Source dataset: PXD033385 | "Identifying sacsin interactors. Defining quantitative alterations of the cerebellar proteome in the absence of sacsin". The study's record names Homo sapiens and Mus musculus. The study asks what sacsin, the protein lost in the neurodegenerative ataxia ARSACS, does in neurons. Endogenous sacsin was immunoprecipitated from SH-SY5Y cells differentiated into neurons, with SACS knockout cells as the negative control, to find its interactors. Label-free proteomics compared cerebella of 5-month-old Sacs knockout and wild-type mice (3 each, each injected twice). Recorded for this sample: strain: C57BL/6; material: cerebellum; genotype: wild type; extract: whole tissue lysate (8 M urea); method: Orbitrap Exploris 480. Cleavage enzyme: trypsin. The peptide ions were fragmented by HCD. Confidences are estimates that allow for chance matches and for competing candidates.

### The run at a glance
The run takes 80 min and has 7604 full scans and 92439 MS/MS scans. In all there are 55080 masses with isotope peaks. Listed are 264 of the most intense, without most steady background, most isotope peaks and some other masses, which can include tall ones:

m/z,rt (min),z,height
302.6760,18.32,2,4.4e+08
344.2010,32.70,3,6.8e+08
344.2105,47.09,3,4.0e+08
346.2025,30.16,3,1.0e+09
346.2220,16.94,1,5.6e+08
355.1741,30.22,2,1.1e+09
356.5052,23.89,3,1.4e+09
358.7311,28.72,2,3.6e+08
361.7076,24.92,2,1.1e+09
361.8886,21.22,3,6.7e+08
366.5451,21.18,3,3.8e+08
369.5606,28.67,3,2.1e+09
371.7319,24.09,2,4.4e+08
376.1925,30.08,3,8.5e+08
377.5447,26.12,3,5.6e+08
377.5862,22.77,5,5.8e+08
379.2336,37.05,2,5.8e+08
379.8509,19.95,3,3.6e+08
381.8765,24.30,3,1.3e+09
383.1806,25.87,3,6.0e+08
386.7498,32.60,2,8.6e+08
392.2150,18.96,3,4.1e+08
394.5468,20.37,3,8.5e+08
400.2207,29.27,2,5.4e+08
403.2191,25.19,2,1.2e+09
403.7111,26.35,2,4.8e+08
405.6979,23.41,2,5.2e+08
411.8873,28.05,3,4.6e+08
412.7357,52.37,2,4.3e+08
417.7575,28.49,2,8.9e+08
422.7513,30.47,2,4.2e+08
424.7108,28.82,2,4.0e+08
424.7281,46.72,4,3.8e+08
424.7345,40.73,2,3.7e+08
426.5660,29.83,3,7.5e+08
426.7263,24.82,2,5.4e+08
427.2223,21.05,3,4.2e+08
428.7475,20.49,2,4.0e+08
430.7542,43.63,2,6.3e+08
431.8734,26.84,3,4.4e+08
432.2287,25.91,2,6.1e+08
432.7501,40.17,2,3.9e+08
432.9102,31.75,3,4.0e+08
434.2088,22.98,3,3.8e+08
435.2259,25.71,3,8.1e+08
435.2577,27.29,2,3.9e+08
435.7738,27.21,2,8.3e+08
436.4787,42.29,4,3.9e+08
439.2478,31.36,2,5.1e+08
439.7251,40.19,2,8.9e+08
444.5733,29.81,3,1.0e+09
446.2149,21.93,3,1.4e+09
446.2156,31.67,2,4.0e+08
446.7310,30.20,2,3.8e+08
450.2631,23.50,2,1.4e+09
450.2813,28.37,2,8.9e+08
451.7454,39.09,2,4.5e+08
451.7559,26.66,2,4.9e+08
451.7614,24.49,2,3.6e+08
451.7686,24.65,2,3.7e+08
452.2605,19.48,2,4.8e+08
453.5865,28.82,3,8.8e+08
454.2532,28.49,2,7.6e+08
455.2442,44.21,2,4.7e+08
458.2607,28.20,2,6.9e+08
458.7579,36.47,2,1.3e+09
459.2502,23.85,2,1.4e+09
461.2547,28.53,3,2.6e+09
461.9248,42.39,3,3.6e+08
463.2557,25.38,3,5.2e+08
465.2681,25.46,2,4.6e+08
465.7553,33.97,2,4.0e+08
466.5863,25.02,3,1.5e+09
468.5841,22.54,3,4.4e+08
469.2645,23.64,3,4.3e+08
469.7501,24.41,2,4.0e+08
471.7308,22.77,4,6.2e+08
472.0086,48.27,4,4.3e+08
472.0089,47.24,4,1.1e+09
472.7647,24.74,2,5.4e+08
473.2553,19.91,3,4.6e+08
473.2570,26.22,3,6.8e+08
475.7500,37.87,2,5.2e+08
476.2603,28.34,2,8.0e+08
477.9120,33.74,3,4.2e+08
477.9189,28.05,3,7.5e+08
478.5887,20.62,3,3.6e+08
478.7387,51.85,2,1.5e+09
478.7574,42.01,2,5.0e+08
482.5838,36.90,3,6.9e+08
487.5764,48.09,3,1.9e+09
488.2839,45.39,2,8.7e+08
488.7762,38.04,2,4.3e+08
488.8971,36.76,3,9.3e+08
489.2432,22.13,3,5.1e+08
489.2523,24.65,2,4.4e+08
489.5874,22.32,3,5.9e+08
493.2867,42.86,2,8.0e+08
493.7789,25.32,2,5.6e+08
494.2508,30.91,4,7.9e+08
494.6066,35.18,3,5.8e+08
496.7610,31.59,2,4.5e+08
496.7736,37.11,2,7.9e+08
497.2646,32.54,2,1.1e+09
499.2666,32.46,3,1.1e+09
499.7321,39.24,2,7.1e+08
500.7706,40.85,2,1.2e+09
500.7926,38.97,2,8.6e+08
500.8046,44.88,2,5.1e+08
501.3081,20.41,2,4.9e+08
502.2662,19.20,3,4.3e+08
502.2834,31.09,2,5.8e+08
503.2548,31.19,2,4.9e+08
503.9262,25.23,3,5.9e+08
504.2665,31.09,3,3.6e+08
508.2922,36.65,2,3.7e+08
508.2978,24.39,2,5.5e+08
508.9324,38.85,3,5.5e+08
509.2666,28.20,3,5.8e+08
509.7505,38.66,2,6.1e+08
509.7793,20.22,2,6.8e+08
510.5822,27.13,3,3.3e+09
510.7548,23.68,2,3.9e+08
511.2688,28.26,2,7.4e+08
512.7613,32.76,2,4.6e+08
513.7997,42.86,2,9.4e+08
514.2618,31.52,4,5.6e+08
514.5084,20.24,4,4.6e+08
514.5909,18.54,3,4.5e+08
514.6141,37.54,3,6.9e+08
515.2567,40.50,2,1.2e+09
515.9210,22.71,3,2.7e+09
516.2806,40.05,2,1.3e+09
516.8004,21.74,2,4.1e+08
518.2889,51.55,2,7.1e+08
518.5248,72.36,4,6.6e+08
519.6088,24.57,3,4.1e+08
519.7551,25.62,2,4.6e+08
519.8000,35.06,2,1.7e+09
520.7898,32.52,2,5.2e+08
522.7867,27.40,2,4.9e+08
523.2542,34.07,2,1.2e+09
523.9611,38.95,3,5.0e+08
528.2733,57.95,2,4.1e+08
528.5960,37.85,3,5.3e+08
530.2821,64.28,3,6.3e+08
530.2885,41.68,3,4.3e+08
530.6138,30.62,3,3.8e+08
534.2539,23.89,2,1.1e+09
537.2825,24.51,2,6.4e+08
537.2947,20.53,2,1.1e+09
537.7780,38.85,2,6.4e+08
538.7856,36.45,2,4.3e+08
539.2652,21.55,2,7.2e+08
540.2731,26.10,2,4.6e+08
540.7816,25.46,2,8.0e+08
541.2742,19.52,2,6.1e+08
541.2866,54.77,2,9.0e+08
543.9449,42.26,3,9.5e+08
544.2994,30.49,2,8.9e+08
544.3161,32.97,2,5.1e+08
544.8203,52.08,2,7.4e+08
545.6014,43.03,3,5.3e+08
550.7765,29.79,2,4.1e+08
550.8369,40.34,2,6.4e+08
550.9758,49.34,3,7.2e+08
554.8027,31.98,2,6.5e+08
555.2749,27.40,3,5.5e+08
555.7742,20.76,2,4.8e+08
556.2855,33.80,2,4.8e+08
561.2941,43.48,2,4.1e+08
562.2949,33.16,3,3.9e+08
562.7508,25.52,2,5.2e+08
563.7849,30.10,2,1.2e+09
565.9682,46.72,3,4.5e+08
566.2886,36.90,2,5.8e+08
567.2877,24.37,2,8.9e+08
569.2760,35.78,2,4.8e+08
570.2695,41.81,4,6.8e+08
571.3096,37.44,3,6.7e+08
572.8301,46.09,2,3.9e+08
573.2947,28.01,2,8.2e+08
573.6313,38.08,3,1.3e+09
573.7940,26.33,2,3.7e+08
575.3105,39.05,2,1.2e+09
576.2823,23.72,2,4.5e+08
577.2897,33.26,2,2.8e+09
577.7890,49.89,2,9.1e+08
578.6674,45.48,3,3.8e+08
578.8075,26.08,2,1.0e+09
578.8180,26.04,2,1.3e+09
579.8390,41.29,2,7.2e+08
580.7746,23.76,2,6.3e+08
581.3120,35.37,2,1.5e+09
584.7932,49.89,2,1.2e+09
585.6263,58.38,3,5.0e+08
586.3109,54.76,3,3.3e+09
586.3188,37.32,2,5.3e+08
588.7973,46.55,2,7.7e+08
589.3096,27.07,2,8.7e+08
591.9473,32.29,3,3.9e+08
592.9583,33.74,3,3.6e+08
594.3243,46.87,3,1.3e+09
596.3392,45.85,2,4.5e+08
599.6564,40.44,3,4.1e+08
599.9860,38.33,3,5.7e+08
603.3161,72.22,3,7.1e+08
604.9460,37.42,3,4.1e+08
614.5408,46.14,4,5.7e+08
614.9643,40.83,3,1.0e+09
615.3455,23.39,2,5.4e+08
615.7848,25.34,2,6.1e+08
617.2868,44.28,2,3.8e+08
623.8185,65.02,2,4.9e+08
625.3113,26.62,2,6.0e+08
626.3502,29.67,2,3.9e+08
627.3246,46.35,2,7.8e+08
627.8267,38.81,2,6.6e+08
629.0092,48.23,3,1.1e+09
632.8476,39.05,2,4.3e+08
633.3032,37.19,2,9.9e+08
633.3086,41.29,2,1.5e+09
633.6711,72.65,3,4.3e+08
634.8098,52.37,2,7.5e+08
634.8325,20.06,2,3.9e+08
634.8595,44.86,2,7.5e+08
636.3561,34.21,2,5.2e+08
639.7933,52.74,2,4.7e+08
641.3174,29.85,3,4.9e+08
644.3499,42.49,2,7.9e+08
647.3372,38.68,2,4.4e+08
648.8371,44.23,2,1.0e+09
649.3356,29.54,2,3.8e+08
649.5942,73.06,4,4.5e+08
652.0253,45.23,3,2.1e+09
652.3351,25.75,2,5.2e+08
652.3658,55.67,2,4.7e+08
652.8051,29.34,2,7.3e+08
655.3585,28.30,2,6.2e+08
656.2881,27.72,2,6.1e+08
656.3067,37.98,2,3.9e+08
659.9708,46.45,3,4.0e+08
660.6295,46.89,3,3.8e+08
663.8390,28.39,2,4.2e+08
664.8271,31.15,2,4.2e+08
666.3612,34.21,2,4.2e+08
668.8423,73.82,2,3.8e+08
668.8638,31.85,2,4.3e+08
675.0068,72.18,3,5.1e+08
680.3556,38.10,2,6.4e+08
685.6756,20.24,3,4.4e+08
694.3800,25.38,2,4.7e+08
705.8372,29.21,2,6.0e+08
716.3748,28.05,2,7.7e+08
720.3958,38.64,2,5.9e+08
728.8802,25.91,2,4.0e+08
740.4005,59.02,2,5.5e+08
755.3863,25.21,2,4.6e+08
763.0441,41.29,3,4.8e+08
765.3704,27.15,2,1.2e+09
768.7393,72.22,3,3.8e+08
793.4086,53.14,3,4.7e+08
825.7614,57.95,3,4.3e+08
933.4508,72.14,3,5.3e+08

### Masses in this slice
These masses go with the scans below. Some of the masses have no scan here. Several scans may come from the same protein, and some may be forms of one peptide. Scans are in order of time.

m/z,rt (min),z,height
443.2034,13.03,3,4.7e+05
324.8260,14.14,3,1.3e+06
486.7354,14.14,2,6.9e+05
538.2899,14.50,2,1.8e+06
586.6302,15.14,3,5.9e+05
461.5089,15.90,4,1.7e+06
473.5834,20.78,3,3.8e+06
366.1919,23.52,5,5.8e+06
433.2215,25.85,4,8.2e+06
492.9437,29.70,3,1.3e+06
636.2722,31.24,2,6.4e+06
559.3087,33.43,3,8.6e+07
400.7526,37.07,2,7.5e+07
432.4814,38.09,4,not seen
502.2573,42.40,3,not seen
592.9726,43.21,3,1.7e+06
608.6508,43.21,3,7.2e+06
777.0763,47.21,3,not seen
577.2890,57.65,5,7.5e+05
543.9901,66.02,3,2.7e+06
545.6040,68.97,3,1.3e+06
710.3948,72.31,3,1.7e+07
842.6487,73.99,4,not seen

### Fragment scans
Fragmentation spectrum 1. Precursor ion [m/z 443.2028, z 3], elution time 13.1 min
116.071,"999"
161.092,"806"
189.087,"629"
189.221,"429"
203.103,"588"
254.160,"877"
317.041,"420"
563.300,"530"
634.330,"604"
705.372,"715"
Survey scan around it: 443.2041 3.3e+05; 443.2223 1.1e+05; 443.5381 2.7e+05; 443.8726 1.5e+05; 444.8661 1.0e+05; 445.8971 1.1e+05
Leading candidate: STETGM[+15.9949]AAEMRK
ID confidence: 90%
Interpreted peaks: 161.092 a2, 189.087 b2, 563.300 y4, 634.330 y5, 705.372 y6

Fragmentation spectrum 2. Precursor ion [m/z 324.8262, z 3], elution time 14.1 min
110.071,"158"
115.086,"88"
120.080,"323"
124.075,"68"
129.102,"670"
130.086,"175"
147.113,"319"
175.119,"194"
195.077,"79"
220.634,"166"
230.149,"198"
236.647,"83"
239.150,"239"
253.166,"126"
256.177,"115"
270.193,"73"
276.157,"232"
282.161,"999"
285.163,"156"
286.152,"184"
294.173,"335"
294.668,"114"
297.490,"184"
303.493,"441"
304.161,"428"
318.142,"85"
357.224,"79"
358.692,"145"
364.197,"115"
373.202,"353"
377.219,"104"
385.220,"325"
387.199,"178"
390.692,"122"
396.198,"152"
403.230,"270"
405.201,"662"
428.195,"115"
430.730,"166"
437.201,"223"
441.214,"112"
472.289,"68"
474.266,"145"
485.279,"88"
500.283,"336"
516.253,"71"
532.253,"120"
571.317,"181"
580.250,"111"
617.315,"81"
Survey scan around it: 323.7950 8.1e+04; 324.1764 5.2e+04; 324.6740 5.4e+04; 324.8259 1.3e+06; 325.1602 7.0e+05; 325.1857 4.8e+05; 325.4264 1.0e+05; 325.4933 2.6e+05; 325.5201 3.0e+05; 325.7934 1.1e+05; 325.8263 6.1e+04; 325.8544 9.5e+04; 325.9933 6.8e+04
Leading candidate: VREM[+15.9949]FM[+15.9949]K
ID confidence: 98%
Interpreted peaks: 120.080 b2-NH3++, 129.102 y1-H2O, 130.086 y1-NH3, 147.113 y1, 230.149 y2-CH4SO, 239.150 b2-NH3, 256.177 b2, 303.493 precursor-CH4SO+++, 357.224 a3, 377.219 y3-CH4SO, 385.220 b3, 405.201 y6-CH4SO++, 428.195 y6-H2O++, 437.201 y6++, 441.214 y3, 532.253 b4, 580.250 internal REM[+15.9949]F

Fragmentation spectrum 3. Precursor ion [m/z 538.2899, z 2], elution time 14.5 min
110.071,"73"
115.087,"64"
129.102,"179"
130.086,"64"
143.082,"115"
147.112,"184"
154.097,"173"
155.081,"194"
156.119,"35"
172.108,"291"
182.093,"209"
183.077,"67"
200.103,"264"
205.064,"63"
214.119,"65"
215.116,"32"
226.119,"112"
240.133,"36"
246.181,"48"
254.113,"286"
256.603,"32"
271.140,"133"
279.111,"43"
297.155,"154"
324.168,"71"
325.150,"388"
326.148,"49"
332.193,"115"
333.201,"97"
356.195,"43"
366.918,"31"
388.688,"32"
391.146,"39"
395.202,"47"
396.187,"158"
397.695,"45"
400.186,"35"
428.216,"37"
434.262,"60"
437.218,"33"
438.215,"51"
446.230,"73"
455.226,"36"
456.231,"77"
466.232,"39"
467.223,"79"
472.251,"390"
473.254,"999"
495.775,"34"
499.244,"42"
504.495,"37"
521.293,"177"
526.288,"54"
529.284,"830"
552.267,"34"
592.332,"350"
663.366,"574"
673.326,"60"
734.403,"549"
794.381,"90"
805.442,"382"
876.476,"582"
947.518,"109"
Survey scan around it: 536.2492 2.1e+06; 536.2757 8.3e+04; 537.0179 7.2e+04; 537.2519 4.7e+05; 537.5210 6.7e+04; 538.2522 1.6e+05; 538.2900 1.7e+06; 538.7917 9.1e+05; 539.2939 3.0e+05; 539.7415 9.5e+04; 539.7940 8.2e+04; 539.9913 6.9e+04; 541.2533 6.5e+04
Leading candidate: QAAAAAASTSVK
ID confidence: 99%
Interpreted peaks: 115.087 internal AA-CO, 129.102 y1-H2O, 130.086 y1-NH3, 143.082 internal AA, 147.112 y1, 172.108 a2, 182.093 b2-H2O, 183.077 b2-NH3, 200.103 b2, 214.119 internal AAA, 246.181 y2, 254.113 b3-NH3, 271.140 b3, 324.168 b4-H2O, 325.150 b4-NH3, 395.202 b5-H2O, 396.187 b5-NH3, 434.262 y4, 467.223 b6-NH3, 521.293 y5, 529.284 precursor-H2O++, 592.332 y6, 663.366 y7, 734.403 y8, 805.442 y9, 876.476 y10, 947.518 y11

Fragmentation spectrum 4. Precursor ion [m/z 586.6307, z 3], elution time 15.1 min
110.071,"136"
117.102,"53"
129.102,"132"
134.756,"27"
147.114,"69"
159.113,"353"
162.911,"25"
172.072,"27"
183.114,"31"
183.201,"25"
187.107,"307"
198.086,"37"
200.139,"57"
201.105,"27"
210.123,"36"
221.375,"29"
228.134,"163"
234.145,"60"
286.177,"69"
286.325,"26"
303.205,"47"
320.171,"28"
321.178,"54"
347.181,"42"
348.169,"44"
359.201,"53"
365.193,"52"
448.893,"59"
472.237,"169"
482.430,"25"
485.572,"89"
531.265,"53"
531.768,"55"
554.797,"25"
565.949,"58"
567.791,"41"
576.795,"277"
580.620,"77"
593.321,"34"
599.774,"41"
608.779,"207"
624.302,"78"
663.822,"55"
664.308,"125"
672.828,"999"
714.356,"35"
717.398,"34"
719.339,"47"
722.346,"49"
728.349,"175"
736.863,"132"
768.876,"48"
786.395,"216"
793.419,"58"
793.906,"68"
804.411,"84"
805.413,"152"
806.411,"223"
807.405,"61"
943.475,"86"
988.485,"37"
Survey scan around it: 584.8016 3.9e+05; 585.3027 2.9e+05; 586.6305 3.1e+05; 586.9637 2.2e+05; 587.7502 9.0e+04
Leading candidate: SVVQPGEGTADERERK
ID confidence: 99%
Interpreted peaks: 129.102 y1-H2O, 147.114 y1, 159.113 a2, 187.107 b2, 200.139 internal VQ-CO, 228.134 internal VQ, 286.177 b3, 359.201 y5++, 531.265 y9++, 531.768 y9++ isotope, 580.620 precursor-H2O+++, 624.302 y11++, 663.822 b13++, 664.308 y12-NH3++, 672.828 y12++, 717.398 y5, 719.339 b14-H2O++, 728.349 b14++, 736.863 y13++, 786.395 y14++

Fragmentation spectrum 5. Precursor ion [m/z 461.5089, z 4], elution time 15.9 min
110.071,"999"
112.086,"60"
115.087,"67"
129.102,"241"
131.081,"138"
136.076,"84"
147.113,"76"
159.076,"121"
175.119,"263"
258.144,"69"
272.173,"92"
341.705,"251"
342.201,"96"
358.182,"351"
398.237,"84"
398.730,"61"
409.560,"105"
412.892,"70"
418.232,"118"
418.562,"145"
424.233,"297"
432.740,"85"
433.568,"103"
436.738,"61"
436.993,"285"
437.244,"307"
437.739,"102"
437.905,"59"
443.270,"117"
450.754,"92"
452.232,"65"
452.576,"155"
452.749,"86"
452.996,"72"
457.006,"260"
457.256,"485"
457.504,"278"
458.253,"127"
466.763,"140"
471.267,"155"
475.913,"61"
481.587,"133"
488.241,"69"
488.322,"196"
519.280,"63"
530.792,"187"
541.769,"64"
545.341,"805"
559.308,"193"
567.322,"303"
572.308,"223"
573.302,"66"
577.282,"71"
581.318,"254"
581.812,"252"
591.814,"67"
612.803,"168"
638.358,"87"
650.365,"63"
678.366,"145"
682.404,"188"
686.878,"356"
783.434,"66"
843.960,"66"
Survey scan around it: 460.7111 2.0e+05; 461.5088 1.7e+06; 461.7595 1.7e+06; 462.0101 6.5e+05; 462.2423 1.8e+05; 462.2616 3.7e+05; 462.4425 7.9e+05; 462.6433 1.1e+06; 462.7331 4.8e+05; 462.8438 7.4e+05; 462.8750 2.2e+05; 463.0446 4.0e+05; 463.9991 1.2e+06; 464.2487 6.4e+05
Leading candidate: RGGSLPARHQTHGSLLR
ID confidence: 99%
Interpreted peaks: 110.071 Imm-H, 112.086 Imm-R-NH3, 175.119 y1, 258.144 internal GSL, 341.705 y6++, 358.182 b4, 398.237 b8++, 433.568 b12+++, 452.576 b13+++, 457.006 precursor-H2O++++, 457.256 precursor-NH3++++, 457.504 precursor-NH3++++ isotope, 458.253 y12+++, 466.763 b9++, 471.267 b5, 481.587 b14+++, 488.322 y4, 519.280 b15+++, 530.792 b10++, 545.341 y5, 572.308 b11-H2O++, 581.318 b11++, 638.358 y11++, 678.366 b13++, 682.404 y6, 686.878 y12++, 783.434 y7, 843.960 y16++

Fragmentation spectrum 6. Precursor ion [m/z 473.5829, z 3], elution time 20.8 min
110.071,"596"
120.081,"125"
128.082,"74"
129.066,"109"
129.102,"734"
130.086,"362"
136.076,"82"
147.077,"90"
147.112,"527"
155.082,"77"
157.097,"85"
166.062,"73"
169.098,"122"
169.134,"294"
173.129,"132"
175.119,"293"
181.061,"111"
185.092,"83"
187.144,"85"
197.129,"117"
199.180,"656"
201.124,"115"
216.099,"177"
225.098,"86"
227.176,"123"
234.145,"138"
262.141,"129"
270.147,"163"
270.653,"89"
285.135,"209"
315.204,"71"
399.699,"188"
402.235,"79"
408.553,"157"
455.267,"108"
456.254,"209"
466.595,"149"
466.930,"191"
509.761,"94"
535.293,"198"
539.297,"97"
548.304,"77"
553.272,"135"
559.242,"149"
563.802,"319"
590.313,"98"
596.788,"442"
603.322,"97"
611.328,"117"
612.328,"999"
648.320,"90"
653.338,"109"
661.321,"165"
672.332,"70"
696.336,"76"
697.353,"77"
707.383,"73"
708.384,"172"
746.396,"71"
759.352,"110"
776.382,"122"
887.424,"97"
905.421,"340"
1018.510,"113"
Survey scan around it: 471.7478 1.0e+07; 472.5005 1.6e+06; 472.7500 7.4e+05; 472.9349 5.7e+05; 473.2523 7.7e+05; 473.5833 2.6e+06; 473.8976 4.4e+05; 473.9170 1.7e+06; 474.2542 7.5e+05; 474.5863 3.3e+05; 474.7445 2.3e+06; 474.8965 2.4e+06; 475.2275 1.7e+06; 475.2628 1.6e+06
Leading candidate: IISSIEQKEEN[+0.9840]K
ID confidence: 99%
Interpreted peaks: 129.102 y1-H2O, 130.086 y1-NH3, 147.112 y1, 199.180 a2, 227.176 b2, 262.141 y2, 509.761 y8++, 553.272 y9++, 596.788 y10++, 648.320 y5, 653.338 y11++, 759.352 y6-NH3, 776.382 y6, 887.424 y7-H2O, 905.421 y7, 1018.510 y8

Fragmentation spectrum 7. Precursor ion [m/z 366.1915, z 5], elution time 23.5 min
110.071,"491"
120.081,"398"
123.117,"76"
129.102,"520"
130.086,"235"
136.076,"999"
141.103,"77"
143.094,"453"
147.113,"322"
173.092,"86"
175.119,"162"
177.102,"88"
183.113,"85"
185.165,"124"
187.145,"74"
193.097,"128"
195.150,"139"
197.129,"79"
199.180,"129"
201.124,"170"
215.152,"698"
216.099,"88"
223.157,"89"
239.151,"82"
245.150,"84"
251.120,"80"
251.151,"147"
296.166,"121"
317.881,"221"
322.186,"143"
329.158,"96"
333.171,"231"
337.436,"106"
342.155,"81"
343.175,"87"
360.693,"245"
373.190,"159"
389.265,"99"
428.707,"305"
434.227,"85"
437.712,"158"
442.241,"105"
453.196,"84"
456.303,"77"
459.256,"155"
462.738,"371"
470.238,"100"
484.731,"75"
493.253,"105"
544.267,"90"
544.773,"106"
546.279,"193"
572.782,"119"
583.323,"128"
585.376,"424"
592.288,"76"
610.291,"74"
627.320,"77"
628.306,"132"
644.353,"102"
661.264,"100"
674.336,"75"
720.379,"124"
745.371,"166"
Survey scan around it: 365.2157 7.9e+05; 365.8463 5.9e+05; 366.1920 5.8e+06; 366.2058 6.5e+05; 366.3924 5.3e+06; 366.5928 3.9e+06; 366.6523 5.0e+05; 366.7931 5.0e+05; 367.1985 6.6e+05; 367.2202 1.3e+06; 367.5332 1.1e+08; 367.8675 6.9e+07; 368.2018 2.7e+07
Leading candidate: LVRGEQGYGFHLHGEK
ID confidence: 99%
Interpreted peaks: 110.071 Imm-H, 120.081 Imm-F, 129.102 y1-H2O, 130.086 y1-NH3, 136.076 Imm-Y, 147.113 y1, 185.165 a2, 195.150 b2-H2O, 342.155 internal GFH, 343.175 internal RGE, 360.693 y6++, 434.227 y7++, 442.241 internal VRGE, 462.738 y8++, 470.238 y4, 544.267 y9++, 544.773 y9++ isotope, 572.782 y10++, 583.323 y5, 628.306 y11-NH3++, 720.379 y6

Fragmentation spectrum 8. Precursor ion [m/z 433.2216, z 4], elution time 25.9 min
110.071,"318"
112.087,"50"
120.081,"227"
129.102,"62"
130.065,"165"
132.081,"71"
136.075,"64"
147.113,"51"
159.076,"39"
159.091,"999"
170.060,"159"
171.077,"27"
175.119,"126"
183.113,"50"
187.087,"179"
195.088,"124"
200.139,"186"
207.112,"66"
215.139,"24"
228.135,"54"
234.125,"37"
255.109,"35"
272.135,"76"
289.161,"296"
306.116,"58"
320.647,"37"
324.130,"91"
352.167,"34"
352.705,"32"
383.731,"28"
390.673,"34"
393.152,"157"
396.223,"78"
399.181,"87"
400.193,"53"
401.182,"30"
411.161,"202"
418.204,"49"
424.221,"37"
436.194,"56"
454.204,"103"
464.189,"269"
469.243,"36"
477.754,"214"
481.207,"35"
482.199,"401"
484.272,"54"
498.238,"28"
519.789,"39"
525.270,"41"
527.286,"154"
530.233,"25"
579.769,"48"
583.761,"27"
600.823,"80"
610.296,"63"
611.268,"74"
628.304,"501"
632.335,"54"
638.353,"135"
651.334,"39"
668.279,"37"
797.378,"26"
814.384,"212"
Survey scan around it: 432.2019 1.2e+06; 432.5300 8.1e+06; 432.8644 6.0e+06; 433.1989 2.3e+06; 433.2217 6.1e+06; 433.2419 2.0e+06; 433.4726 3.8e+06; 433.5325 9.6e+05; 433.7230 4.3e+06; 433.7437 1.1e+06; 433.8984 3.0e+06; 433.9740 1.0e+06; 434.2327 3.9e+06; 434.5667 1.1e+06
Leading candidate: WNQTFVYSHVHRR
ID confidence: 99%
Interpreted peaks: 110.071 Imm-H, 112.087 Imm-R-NH3, 120.081 Imm-F, 136.075 Imm-Y, 159.091 Imm-W, 175.119 y1, 352.705 y5++, 396.223 y6++, 469.243 y7-NH3++, 477.754 y7++, 527.286 y8++, 530.233 b4, 600.823 y9++, 651.334 y10++

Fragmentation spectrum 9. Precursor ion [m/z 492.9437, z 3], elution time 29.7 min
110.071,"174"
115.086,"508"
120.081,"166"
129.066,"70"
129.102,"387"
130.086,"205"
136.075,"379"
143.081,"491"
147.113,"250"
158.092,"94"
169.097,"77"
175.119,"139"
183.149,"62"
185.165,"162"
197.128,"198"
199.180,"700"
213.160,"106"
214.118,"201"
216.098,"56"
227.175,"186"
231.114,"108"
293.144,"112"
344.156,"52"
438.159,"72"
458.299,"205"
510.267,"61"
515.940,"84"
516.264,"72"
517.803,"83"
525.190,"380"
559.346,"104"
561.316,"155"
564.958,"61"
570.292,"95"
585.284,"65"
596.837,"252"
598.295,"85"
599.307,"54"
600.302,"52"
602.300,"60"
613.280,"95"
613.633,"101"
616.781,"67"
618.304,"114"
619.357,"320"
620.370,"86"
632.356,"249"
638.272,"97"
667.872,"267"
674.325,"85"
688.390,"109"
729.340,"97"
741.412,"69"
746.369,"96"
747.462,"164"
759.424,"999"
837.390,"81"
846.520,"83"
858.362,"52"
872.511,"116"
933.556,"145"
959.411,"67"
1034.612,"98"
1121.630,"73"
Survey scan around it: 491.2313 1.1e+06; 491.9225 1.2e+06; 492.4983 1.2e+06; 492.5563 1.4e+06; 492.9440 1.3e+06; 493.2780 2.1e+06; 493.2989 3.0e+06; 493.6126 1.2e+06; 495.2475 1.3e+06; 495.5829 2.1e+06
Leading candidate: AAAAASTSVKPIFSR
ID confidence: 99%
Interpreted peaks: 115.086 a2, 120.081 Imm-F, 143.081 b2, 158.092 y1-NH3, 175.119 y1, 214.118 b3, 517.803 y9++, 561.316 y10++, 596.837 y11++, 619.357 y5, 632.356 y12++, 667.872 y13++, 846.520 y7, 933.556 y8, 1121.630 y10

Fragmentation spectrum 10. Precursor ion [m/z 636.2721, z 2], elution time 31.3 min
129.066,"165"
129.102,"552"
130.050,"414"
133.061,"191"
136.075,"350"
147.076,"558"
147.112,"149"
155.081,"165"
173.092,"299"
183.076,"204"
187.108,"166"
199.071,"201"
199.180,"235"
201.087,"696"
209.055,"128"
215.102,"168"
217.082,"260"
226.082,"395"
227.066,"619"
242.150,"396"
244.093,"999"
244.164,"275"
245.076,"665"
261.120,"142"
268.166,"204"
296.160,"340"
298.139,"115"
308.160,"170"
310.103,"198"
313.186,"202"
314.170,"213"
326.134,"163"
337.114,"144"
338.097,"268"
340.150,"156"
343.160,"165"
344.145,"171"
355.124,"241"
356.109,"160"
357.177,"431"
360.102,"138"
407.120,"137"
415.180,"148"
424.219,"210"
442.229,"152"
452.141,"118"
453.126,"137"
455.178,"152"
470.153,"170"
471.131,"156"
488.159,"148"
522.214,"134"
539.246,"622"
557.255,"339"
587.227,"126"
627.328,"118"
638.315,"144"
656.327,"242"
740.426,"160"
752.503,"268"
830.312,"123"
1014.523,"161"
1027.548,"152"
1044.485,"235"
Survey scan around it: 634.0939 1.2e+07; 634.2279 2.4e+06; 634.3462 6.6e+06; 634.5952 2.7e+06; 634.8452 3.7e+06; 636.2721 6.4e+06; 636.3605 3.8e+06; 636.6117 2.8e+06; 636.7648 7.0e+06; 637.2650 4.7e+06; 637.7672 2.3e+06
Leading candidate: EALQDVE[-18.0106]DENQ
ID confidence: 70%
Competing matches: EALQDVEDE[-18.0106]NQ (15%)
Interpreted peaks under the best match: 129.066 y1-H2O, 130.050 y1-NH3, 147.076 y1, 173.092 a2, 183.076 b2-H2O, 201.087 b2, 244.093 y2-NH3, 261.120 y2, 296.160 b3-H2O, 313.186 internal ALQ, 314.170 b3, 326.134 internal DVE[-18.0106], 338.097 internal E[-18.0106]DE-H2O, 343.160 internal QDV, 356.109 internal E[-18.0106]DE, 357.177 internal LQD, 424.219 b4-H2O, 442.229 b4, 455.178 internal VE[-18.0106]DE, 470.153 internal E[-18.0106]DEN, 488.159 y4-NH3, 539.246 b5-H2O, 557.255 b5, 638.315 b6-H2O, 656.327 b6, 830.312 y7

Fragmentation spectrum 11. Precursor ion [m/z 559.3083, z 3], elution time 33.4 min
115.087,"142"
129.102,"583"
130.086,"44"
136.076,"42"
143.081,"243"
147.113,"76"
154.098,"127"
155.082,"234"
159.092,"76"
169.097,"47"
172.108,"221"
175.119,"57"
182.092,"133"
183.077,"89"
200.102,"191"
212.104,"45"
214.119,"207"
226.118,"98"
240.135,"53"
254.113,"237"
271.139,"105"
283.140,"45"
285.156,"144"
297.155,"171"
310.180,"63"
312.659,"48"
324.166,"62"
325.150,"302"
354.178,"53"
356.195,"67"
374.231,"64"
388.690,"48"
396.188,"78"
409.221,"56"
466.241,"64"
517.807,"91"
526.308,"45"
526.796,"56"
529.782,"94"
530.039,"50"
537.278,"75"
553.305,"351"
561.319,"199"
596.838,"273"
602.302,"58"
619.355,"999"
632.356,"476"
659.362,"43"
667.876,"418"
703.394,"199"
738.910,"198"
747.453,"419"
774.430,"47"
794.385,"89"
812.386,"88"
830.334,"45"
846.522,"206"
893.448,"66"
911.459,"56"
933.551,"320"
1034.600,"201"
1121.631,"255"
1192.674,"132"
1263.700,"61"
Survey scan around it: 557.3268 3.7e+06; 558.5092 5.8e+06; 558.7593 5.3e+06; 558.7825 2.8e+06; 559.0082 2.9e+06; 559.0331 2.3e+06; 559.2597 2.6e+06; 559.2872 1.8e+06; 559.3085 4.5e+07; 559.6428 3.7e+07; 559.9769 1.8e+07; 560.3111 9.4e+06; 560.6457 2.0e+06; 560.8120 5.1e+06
Compared with scan 9, this peptide measures about 199.09 Da heavier. Recurring here: that scan's y7, y8, y9++, y10, y10++, y11++, y12++ and y13++.
Leading candidate: QAAAAAASTSVKPIFSR
ID confidence: 99%
Interpreted peaks: 115.087 internal AA-CO, 143.081 internal AA, 172.108 a2, 175.119 y1, 182.092 b2-H2O, 183.077 b2-NH3, 200.102 b2, 214.119 internal AAA, 254.113 b3-NH3, 271.139 b3, 285.156 internal AAAA, 310.180 y5++, 324.166 b4-H2O, 325.150 b4-NH3, 374.231 y6++, 396.188 b5-NH3, 409.221 y3, 466.241 b6-H2O, 517.807 y9++, 537.278 b7-H2O, 553.305 precursor-H2O+++, 561.319 y10++, 596.838 y11++, 619.355 y5, 632.356 y12++, 659.362 y13-NH3++, 667.876 y13++, 703.394 y14++, 738.910 y15++, 747.453 y6, 774.430 y16++, 812.386 b10-H2O, 846.522 y7, 911.459 b11-H2O, 933.551 y8, 1034.600 y9, 1121.631 y10, 1192.674 y11, 1263.700 y12

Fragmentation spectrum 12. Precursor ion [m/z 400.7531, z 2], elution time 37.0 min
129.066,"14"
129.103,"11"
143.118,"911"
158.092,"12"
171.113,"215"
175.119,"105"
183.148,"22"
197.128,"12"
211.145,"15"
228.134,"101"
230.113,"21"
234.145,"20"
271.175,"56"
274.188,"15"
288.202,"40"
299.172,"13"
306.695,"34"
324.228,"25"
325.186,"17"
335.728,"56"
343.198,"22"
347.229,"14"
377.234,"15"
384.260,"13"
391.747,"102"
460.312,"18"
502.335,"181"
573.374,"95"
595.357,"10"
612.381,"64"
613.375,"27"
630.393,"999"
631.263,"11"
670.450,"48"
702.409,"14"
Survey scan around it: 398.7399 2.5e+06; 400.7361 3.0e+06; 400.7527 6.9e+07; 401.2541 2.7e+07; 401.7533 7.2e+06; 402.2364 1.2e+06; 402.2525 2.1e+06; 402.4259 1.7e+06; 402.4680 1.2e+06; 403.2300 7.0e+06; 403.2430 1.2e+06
Leading candidate: GLGATLLR
ID confidence: 99%
Interpreted peaks: 129.066 internal GA, 143.118 a2, 158.092 y1-NH3, 171.113 b2, 175.119 y1, 228.134 b3, 230.113 internal GAT, 271.175 y2-NH3, 288.202 y2, 299.172 b4, 306.695 y6-H2O++, 343.198 internal LGAT, 384.260 y3-NH3, 391.747 precursor-H2O++, 502.335 y4, 573.374 y5, 612.381 y6-H2O, 630.393 y6

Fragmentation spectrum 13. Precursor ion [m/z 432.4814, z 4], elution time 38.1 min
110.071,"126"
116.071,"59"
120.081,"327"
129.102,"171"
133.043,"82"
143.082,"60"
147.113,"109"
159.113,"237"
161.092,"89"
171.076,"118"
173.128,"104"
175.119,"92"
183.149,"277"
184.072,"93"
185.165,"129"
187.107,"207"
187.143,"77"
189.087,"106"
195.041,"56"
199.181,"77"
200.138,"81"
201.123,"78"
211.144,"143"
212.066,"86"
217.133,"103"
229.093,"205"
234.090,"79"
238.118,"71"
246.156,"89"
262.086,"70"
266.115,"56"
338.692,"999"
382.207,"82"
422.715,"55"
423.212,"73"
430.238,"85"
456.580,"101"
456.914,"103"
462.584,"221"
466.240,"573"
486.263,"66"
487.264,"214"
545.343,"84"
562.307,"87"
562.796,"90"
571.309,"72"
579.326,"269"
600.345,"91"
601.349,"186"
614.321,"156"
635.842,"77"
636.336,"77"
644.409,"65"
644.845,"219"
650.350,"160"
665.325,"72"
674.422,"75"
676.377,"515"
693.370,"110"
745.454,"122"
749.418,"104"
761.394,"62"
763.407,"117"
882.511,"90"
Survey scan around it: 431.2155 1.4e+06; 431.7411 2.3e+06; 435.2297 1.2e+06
Leading candidate: NNIPFQMHTVELRK
ID confidence: 99%
Interpreted peaks: 110.071 Imm-H, 120.081 Imm-F, 129.102 y1-H2O, 147.113 y1, 200.138 y3-NH3++, 212.066 b2-NH3, 229.093 b2, 462.584 y11+++, 545.343 y4, 562.307 y9-H2O++, 562.796 y9-NH3++, 571.309 y9++, 635.842 y10-H2O++, 636.336 y10-NH3++, 644.409 y5, 644.845 y10++, 693.370 y11++, 745.454 y6, 882.511 y7

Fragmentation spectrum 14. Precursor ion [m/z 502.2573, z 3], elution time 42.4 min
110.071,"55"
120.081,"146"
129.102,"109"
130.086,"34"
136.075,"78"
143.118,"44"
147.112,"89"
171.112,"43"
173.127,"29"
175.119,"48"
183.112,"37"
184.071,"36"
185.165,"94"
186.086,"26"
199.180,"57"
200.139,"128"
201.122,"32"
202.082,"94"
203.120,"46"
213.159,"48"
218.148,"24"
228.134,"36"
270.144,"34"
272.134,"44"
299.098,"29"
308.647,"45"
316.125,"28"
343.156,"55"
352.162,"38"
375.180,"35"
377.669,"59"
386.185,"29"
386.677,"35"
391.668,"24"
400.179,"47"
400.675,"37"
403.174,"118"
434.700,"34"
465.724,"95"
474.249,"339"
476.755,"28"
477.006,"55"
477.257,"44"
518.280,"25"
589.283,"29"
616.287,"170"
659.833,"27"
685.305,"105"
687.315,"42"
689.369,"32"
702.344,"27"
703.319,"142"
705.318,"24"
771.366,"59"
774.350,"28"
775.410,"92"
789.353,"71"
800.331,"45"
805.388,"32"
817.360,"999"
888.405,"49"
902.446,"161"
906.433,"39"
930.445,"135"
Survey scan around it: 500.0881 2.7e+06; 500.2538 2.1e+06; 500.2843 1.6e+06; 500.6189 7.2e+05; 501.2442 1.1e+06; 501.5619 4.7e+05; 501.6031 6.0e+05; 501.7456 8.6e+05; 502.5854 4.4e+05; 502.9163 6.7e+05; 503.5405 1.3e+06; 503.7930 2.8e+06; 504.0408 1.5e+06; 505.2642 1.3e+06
Leading candidate: unassigned

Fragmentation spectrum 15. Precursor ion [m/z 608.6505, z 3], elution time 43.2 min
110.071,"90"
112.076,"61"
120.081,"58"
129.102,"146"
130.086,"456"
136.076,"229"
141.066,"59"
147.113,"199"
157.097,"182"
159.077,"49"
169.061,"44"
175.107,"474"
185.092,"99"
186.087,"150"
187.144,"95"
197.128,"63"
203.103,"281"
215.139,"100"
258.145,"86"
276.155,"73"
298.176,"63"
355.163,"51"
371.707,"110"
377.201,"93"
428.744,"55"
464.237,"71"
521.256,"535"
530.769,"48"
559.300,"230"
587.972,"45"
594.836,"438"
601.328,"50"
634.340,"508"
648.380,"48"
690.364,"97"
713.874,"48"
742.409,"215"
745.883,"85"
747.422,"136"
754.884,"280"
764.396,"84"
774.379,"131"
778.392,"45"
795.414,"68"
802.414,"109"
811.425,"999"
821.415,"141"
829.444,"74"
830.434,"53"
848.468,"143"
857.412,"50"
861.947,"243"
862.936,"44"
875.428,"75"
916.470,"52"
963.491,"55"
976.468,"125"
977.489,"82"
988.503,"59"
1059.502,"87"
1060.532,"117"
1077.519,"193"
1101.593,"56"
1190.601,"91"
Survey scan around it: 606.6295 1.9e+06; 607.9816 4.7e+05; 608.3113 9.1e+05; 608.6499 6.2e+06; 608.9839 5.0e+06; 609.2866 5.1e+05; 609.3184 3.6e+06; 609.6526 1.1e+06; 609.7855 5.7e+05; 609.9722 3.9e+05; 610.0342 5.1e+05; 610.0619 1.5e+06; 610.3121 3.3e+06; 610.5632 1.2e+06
Leading candidate: TTLERYPDTLLGSTEK
ID confidence: 99%
Interpreted peaks: 129.102 y1-H2O, 130.086 y1-NH3, 136.076 Imm-Y, 147.113 y1, 175.107 a2, 185.092 b2-H2O, 187.144 internal TL-CO, 197.128 internal TL-H2O, 203.103 b2, 215.139 internal TL, 258.145 y2-H2O, 276.155 y2, 298.176 b3-H2O, 377.201 y3, 464.237 y4, 521.256 y5, 601.328 b5, 634.340 y6, 690.364 y12++, 745.883 y13-H2O++, 747.422 y7, 754.884 y13++, 764.396 b6, 802.414 y14-H2O++, 811.425 y14++, 848.468 y8, 861.947 y15++, 963.491 y9, 976.468 b8, 1059.502 b9-H2O, 1077.519 b9, 1190.601 b10

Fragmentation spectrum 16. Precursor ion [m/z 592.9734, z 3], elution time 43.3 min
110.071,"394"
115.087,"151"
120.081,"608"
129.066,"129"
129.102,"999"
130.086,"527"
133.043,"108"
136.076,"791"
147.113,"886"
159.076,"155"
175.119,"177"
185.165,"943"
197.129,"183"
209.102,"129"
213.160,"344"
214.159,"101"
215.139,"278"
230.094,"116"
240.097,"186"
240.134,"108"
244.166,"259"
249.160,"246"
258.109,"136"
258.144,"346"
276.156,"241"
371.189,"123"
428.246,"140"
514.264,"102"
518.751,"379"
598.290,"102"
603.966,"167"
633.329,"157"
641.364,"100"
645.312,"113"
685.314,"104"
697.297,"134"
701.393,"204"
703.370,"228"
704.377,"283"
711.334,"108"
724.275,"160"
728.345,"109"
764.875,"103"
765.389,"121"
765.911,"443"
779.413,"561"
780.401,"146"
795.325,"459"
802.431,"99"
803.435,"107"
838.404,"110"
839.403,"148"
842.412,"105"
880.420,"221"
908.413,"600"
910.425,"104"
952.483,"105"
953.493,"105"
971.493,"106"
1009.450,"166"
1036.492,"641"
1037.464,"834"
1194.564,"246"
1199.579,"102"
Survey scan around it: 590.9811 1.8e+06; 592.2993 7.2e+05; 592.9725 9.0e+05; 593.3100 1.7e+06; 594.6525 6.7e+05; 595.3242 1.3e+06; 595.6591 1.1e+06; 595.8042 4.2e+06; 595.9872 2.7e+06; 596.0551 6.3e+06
Leading candidate: VIEQLGTPC[+57.0215]PEFMKK
ID confidence: 90%
Interpreted peaks: 120.081 Imm-F, 129.102 y1-H2O, 130.086 y1-NH3, 133.043 Imm-C(cam), 147.113 y1, 185.165 a2, 213.160 b2, 371.189 internal IEQ, 518.751 y8++, 779.413 y6, 1036.492 y8, 1194.564 y10

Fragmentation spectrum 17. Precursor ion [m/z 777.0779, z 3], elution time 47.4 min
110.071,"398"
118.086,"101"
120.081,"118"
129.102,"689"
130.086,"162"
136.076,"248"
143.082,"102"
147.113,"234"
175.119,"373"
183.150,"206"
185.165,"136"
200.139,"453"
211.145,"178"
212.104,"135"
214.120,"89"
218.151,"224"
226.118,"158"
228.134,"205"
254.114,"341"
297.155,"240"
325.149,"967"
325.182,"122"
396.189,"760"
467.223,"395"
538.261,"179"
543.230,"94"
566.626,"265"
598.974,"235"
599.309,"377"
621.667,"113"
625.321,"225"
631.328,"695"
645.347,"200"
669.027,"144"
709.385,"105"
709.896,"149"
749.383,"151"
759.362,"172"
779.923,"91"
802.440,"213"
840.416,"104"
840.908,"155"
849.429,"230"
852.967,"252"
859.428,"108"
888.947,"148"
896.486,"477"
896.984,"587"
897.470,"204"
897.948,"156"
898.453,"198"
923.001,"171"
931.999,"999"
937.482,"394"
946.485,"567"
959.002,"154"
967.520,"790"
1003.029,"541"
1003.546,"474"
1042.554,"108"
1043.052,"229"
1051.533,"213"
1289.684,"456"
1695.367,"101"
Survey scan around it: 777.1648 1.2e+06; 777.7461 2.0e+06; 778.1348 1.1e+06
Leading candidate: [-17.0265]-QAAAAAASTSVKPIFSRDLNEAK
ID confidence: 99%
Interpreted peaks: 120.081 Imm-F, 129.102 y1-H2O, 130.086 y1-NH3, 143.082 internal AA, 147.113 y1, 183.150 internal PI-CO, 200.139 y2-H2O, 211.145 internal PI, 214.120 internal AAA, 218.151 y2, 226.118 a3, 228.134 internal LN, 254.114 b3, 297.155 a4, 325.149 b4, 396.189 b5, 467.223 b6, 538.261 b7, 645.347 y11++, 709.385 y12++, 802.440 y14++, 852.967 y15++, 896.486 y16++, 896.984 y16++ isotope, 923.001 y17-H2O++, 931.999 y17++, 959.002 y18-NH3++, 967.520 y18++, 1003.029 y19++, 1289.684 y11

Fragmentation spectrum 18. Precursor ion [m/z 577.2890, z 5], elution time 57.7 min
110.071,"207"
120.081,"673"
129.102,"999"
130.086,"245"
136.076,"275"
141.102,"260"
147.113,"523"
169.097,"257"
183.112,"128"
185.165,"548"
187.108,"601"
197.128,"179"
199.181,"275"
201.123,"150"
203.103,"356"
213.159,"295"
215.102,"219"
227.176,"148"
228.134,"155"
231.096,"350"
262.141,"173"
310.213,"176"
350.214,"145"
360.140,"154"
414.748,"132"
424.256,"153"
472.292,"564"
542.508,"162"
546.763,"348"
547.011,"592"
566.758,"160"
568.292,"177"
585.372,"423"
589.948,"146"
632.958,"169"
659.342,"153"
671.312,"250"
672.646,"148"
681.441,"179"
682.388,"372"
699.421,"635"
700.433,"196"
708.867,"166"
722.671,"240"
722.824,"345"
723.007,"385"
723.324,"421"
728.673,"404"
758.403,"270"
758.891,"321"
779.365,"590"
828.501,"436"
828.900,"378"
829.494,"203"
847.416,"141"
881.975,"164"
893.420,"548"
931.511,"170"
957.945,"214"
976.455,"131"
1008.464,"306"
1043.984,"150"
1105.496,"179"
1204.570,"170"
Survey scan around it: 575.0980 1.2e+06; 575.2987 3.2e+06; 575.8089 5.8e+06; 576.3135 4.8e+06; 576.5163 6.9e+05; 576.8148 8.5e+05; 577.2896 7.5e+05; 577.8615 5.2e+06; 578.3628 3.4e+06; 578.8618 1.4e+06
Leading candidate: KFPVLNPATEEVICHVEEGDKADVDK
ID confidence: 99%
Interpreted peaks: 110.071 Imm-H, 120.081 Imm-F, 129.102 y1-H2O, 130.086 y1-NH3, 141.102 internal PA-CO, 147.113 y1, 169.097 internal PA, 185.165 internal VL-CO, 187.108 internal DV-CO, 197.128 internal PV, 203.103 internal TE-CO, 213.159 internal VL, 215.102 internal DV, 228.134 b4-NH3++, 231.096 internal TE, 262.141 y2, 310.213 internal PVL, 350.214 b6++, 360.140 internal TEE, 424.256 internal PVLN, 472.292 b4, 585.372 b5, 671.312 y12++, 672.646 y18+++, 682.388 b6-NH3, 699.421 b6, 722.824 y13++, 723.324 y13++ isotope, 728.673 y20+++, 779.365 y14++, 828.900 y15++, 847.416 y8, 893.420 y16++, 957.945 y17++, 976.455 y9, 1008.464 y18++, 1043.984 y19++, 1105.496 y10, 1204.570 y11

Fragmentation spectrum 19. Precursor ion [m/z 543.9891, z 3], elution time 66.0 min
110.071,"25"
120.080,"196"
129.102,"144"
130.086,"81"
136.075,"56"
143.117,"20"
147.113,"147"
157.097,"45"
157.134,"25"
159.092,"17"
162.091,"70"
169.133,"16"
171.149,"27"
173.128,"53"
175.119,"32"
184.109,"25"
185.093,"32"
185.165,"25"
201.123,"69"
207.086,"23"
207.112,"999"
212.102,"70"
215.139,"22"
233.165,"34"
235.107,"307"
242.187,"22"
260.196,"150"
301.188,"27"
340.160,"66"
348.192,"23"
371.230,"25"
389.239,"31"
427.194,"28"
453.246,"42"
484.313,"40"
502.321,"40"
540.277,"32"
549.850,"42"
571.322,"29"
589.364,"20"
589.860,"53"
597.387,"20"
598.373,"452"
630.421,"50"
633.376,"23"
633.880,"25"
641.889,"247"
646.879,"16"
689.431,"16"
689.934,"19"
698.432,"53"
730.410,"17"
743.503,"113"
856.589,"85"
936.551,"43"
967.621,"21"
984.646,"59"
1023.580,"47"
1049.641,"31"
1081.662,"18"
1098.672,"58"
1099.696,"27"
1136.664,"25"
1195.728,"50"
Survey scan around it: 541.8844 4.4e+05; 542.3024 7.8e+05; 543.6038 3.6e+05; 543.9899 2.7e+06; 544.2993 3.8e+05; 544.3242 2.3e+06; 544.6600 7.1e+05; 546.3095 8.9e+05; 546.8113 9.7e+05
Leading candidate: SFLSPNQILKLEIK
ID confidence: 99%
Interpreted peaks: 120.080 Imm-F, 129.102 y1-H2O, 130.086 y1-NH3, 147.113 y1, 157.097 internal SP-CO, 173.128 internal LS-CO, 184.109 internal PN-CO, 185.093 internal SP, 201.123 internal LS, 207.112 a2, 212.102 internal PN, 235.107 b2, 242.187 y2-H2O, 260.196 y2, 340.160 internal PNQ, 348.192 b3, 371.230 y3-H2O, 389.239 y3, 427.194 internal SPNQ, 453.246 internal PNQI, 484.313 y4-H2O, 502.321 y4, 549.850 y9++, 589.364 y10-H2O++, 589.860 y10-NH3++, 598.373 y10++, 630.421 y5, 633.376 y11-NH3++, 633.880 y11-NH3++ isotope, 641.889 y11++, 689.431 y12-H2O++, 689.934 y12-H2O++ isotope, 698.432 y12++, 743.503 y6, 856.589 y7, 967.621 y8-NH3, 984.646 y8, 1081.662 y9-NH3, 1195.728 y10

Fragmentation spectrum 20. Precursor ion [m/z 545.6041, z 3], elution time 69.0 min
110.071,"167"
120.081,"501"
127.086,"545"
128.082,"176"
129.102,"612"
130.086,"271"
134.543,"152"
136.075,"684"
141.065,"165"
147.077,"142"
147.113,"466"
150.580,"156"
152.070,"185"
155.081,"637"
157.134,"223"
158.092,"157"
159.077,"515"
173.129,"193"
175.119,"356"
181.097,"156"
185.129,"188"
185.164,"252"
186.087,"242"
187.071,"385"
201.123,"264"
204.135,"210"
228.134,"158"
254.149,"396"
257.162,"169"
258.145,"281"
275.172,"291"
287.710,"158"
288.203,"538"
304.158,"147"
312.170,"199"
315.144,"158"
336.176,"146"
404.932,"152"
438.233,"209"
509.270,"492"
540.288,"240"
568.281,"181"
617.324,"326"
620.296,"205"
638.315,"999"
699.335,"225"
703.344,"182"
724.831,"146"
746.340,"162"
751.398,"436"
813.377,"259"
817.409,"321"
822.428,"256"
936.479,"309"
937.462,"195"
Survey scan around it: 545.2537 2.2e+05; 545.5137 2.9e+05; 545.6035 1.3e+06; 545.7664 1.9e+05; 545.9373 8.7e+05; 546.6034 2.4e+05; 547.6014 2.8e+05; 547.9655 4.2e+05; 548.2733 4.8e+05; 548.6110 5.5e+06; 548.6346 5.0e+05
Leading candidate: GPVAGWMNALEAYQK
ID confidence: 99%
Interpreted peaks: 127.086 a2, 129.102 y1-H2O, 130.086 y1-NH3, 136.075 Imm-Y, 147.113 y1, 155.081 b2, 157.134 internal AL-CO, 158.092 internal NA-CO, 185.129 internal AL, 186.087 internal NA, 228.134 internal VAG, 254.149 b3, 257.162 y2-H2O, 258.145 y2-NH3, 275.172 y2, 315.144 internal AGW, 438.233 y3, 509.270 y4, 540.288 a6, 568.281 b6, 620.296 y5-H2O, 638.315 y5, 699.335 b7, 751.398 y6, 813.377 b8, 822.428 y7, 936.479 y8

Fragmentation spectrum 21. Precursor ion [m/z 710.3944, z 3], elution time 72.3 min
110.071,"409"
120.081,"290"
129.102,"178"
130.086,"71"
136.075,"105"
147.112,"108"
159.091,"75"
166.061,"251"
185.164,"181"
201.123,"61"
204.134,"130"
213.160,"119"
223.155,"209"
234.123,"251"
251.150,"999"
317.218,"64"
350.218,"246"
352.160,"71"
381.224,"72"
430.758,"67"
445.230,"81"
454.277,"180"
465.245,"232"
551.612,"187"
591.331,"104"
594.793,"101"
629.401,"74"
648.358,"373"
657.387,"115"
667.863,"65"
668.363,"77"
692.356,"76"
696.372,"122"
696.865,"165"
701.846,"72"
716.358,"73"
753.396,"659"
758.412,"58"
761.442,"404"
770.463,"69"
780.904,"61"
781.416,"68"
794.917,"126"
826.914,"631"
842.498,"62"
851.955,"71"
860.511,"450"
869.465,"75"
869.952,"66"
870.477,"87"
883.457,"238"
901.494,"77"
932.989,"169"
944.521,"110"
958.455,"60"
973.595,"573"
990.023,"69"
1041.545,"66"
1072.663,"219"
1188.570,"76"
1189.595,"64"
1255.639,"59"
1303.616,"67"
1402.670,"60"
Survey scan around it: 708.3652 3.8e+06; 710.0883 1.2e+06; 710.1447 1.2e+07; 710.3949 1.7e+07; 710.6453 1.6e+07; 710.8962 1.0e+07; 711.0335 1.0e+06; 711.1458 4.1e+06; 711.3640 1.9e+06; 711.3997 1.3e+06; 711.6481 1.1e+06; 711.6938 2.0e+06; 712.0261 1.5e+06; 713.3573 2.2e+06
Leading candidate: unknown

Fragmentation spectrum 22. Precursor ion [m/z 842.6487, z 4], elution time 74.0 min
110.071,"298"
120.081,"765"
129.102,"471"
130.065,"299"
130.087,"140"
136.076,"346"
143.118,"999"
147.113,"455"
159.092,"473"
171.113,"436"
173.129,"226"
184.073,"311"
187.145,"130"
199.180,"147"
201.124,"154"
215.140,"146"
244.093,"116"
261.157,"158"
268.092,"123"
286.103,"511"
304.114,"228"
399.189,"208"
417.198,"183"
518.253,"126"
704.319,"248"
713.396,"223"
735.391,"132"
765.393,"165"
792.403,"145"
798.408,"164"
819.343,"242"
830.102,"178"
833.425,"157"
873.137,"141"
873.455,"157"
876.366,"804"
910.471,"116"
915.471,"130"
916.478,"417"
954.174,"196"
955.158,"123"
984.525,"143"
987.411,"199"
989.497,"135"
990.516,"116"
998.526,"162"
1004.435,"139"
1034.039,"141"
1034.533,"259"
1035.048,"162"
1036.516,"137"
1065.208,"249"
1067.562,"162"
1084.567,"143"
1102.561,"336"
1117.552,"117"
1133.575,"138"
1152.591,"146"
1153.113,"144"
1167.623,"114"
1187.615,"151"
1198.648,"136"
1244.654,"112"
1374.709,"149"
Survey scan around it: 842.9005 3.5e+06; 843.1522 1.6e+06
Leading candidate: DSTLIM[+15.9949]QLLRDNLTLWTSDMQGDGEEQNK
ID confidence: 75%
Competing matches: DSTLIMQLLRDNLTLWTSDM[+15.9949]QGDGEEQNK (15%)
Interpreted peaks under the best match: 129.102 y1-H2O, 130.087 y1-NH3, 147.113 y1, 159.092 Imm-W, 261.157 y2, 286.103 b3-H2O, 304.114 b3, 399.189 b4-H2O, 417.198 b4, 518.253 y4, 704.319 y6, 765.393 b13++, 819.343 y7, 876.366 y8, 987.411 y9-NH3, 1004.435 y9

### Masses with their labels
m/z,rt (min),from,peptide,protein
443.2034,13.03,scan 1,STETGM[+15.9949]AAEMRK,Rims1
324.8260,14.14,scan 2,VREM[+15.9949]FM[+15.9949]K,Ndufa6
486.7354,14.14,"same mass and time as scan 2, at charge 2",VREM[+15.9949]FM[+15.9949]K,Ndufa6
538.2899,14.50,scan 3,QAAAAAASTSVK,Ndufa6
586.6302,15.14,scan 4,SVVQPGEGTADERERK,Rims1
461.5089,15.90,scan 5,RGGSLPARHQTHGSLLR,a variant or close relative of Hspg2
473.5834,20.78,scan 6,IISSIEQKEEN[+0.9840]K,Ywhae
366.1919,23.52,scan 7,LVRGEQGYGFHLHGEK,Nherf2
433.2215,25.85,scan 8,WNQTFVYSHVHRR,Rims1
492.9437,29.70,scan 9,AAAAASTSVKPIFSR,Ndufa6
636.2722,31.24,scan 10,EALQDVE[-18.0106]DENQ (site uncertain),Ywhae
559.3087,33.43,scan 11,QAAAAAASTSVKPIFSR,Ndufa6
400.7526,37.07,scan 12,GLGATLLR,Slc25a22 (or a close relative)
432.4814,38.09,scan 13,NNIPFQMHTVELRK,Gstt1
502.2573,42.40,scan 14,unknown,-
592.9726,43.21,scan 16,VIEQLGTPC[+57.0215]PEFMKK,Mapk8 (or a close relative)
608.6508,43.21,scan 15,TTLERYPDTLLGSTEK,Kcnd3
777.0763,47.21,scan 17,[-17.0265]-QAAAAAASTSVKPIFSRDLNEAK,Ndufa6
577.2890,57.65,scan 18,KFPVLNPATEEVICHVEEGDKADVDK,Aldh1a1 (or a close relative)
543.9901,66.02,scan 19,SFLSPNQILKLEIK,Atp5po
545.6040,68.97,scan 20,GPVAGWMNALEAYQK,Cndp2
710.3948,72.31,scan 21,unknown,-
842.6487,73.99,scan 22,DSTLIM[+15.9949]QLLRDNLTLWTSDMQGDGEEQNK (site uncertain),Ywhae

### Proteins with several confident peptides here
- Scans 1, 4 and 8: 3 peptides of Regulating synaptic membrane exocytosis protein 1 (Rims1, Q99NE5). These scans cover residues 318-333, 644-656 and 1240-1251 of its 1463 residues.
- Scans 2, 3, 9, 11 and 17: 5 peptides of NADH dehydrogenase [ubiquinone] 1 alpha subcomplex subunit 6 (Ndufa6, Q9CQZ5). These scans cover residues 10-32 and 66-72 of its 131 residues.
- Scans 6, 10 and 22: 3 peptides of 14-3-3 protein epsilon (Ywhae, P62259). These scans cover residues 62-73 and 216-255 of its 255 residues.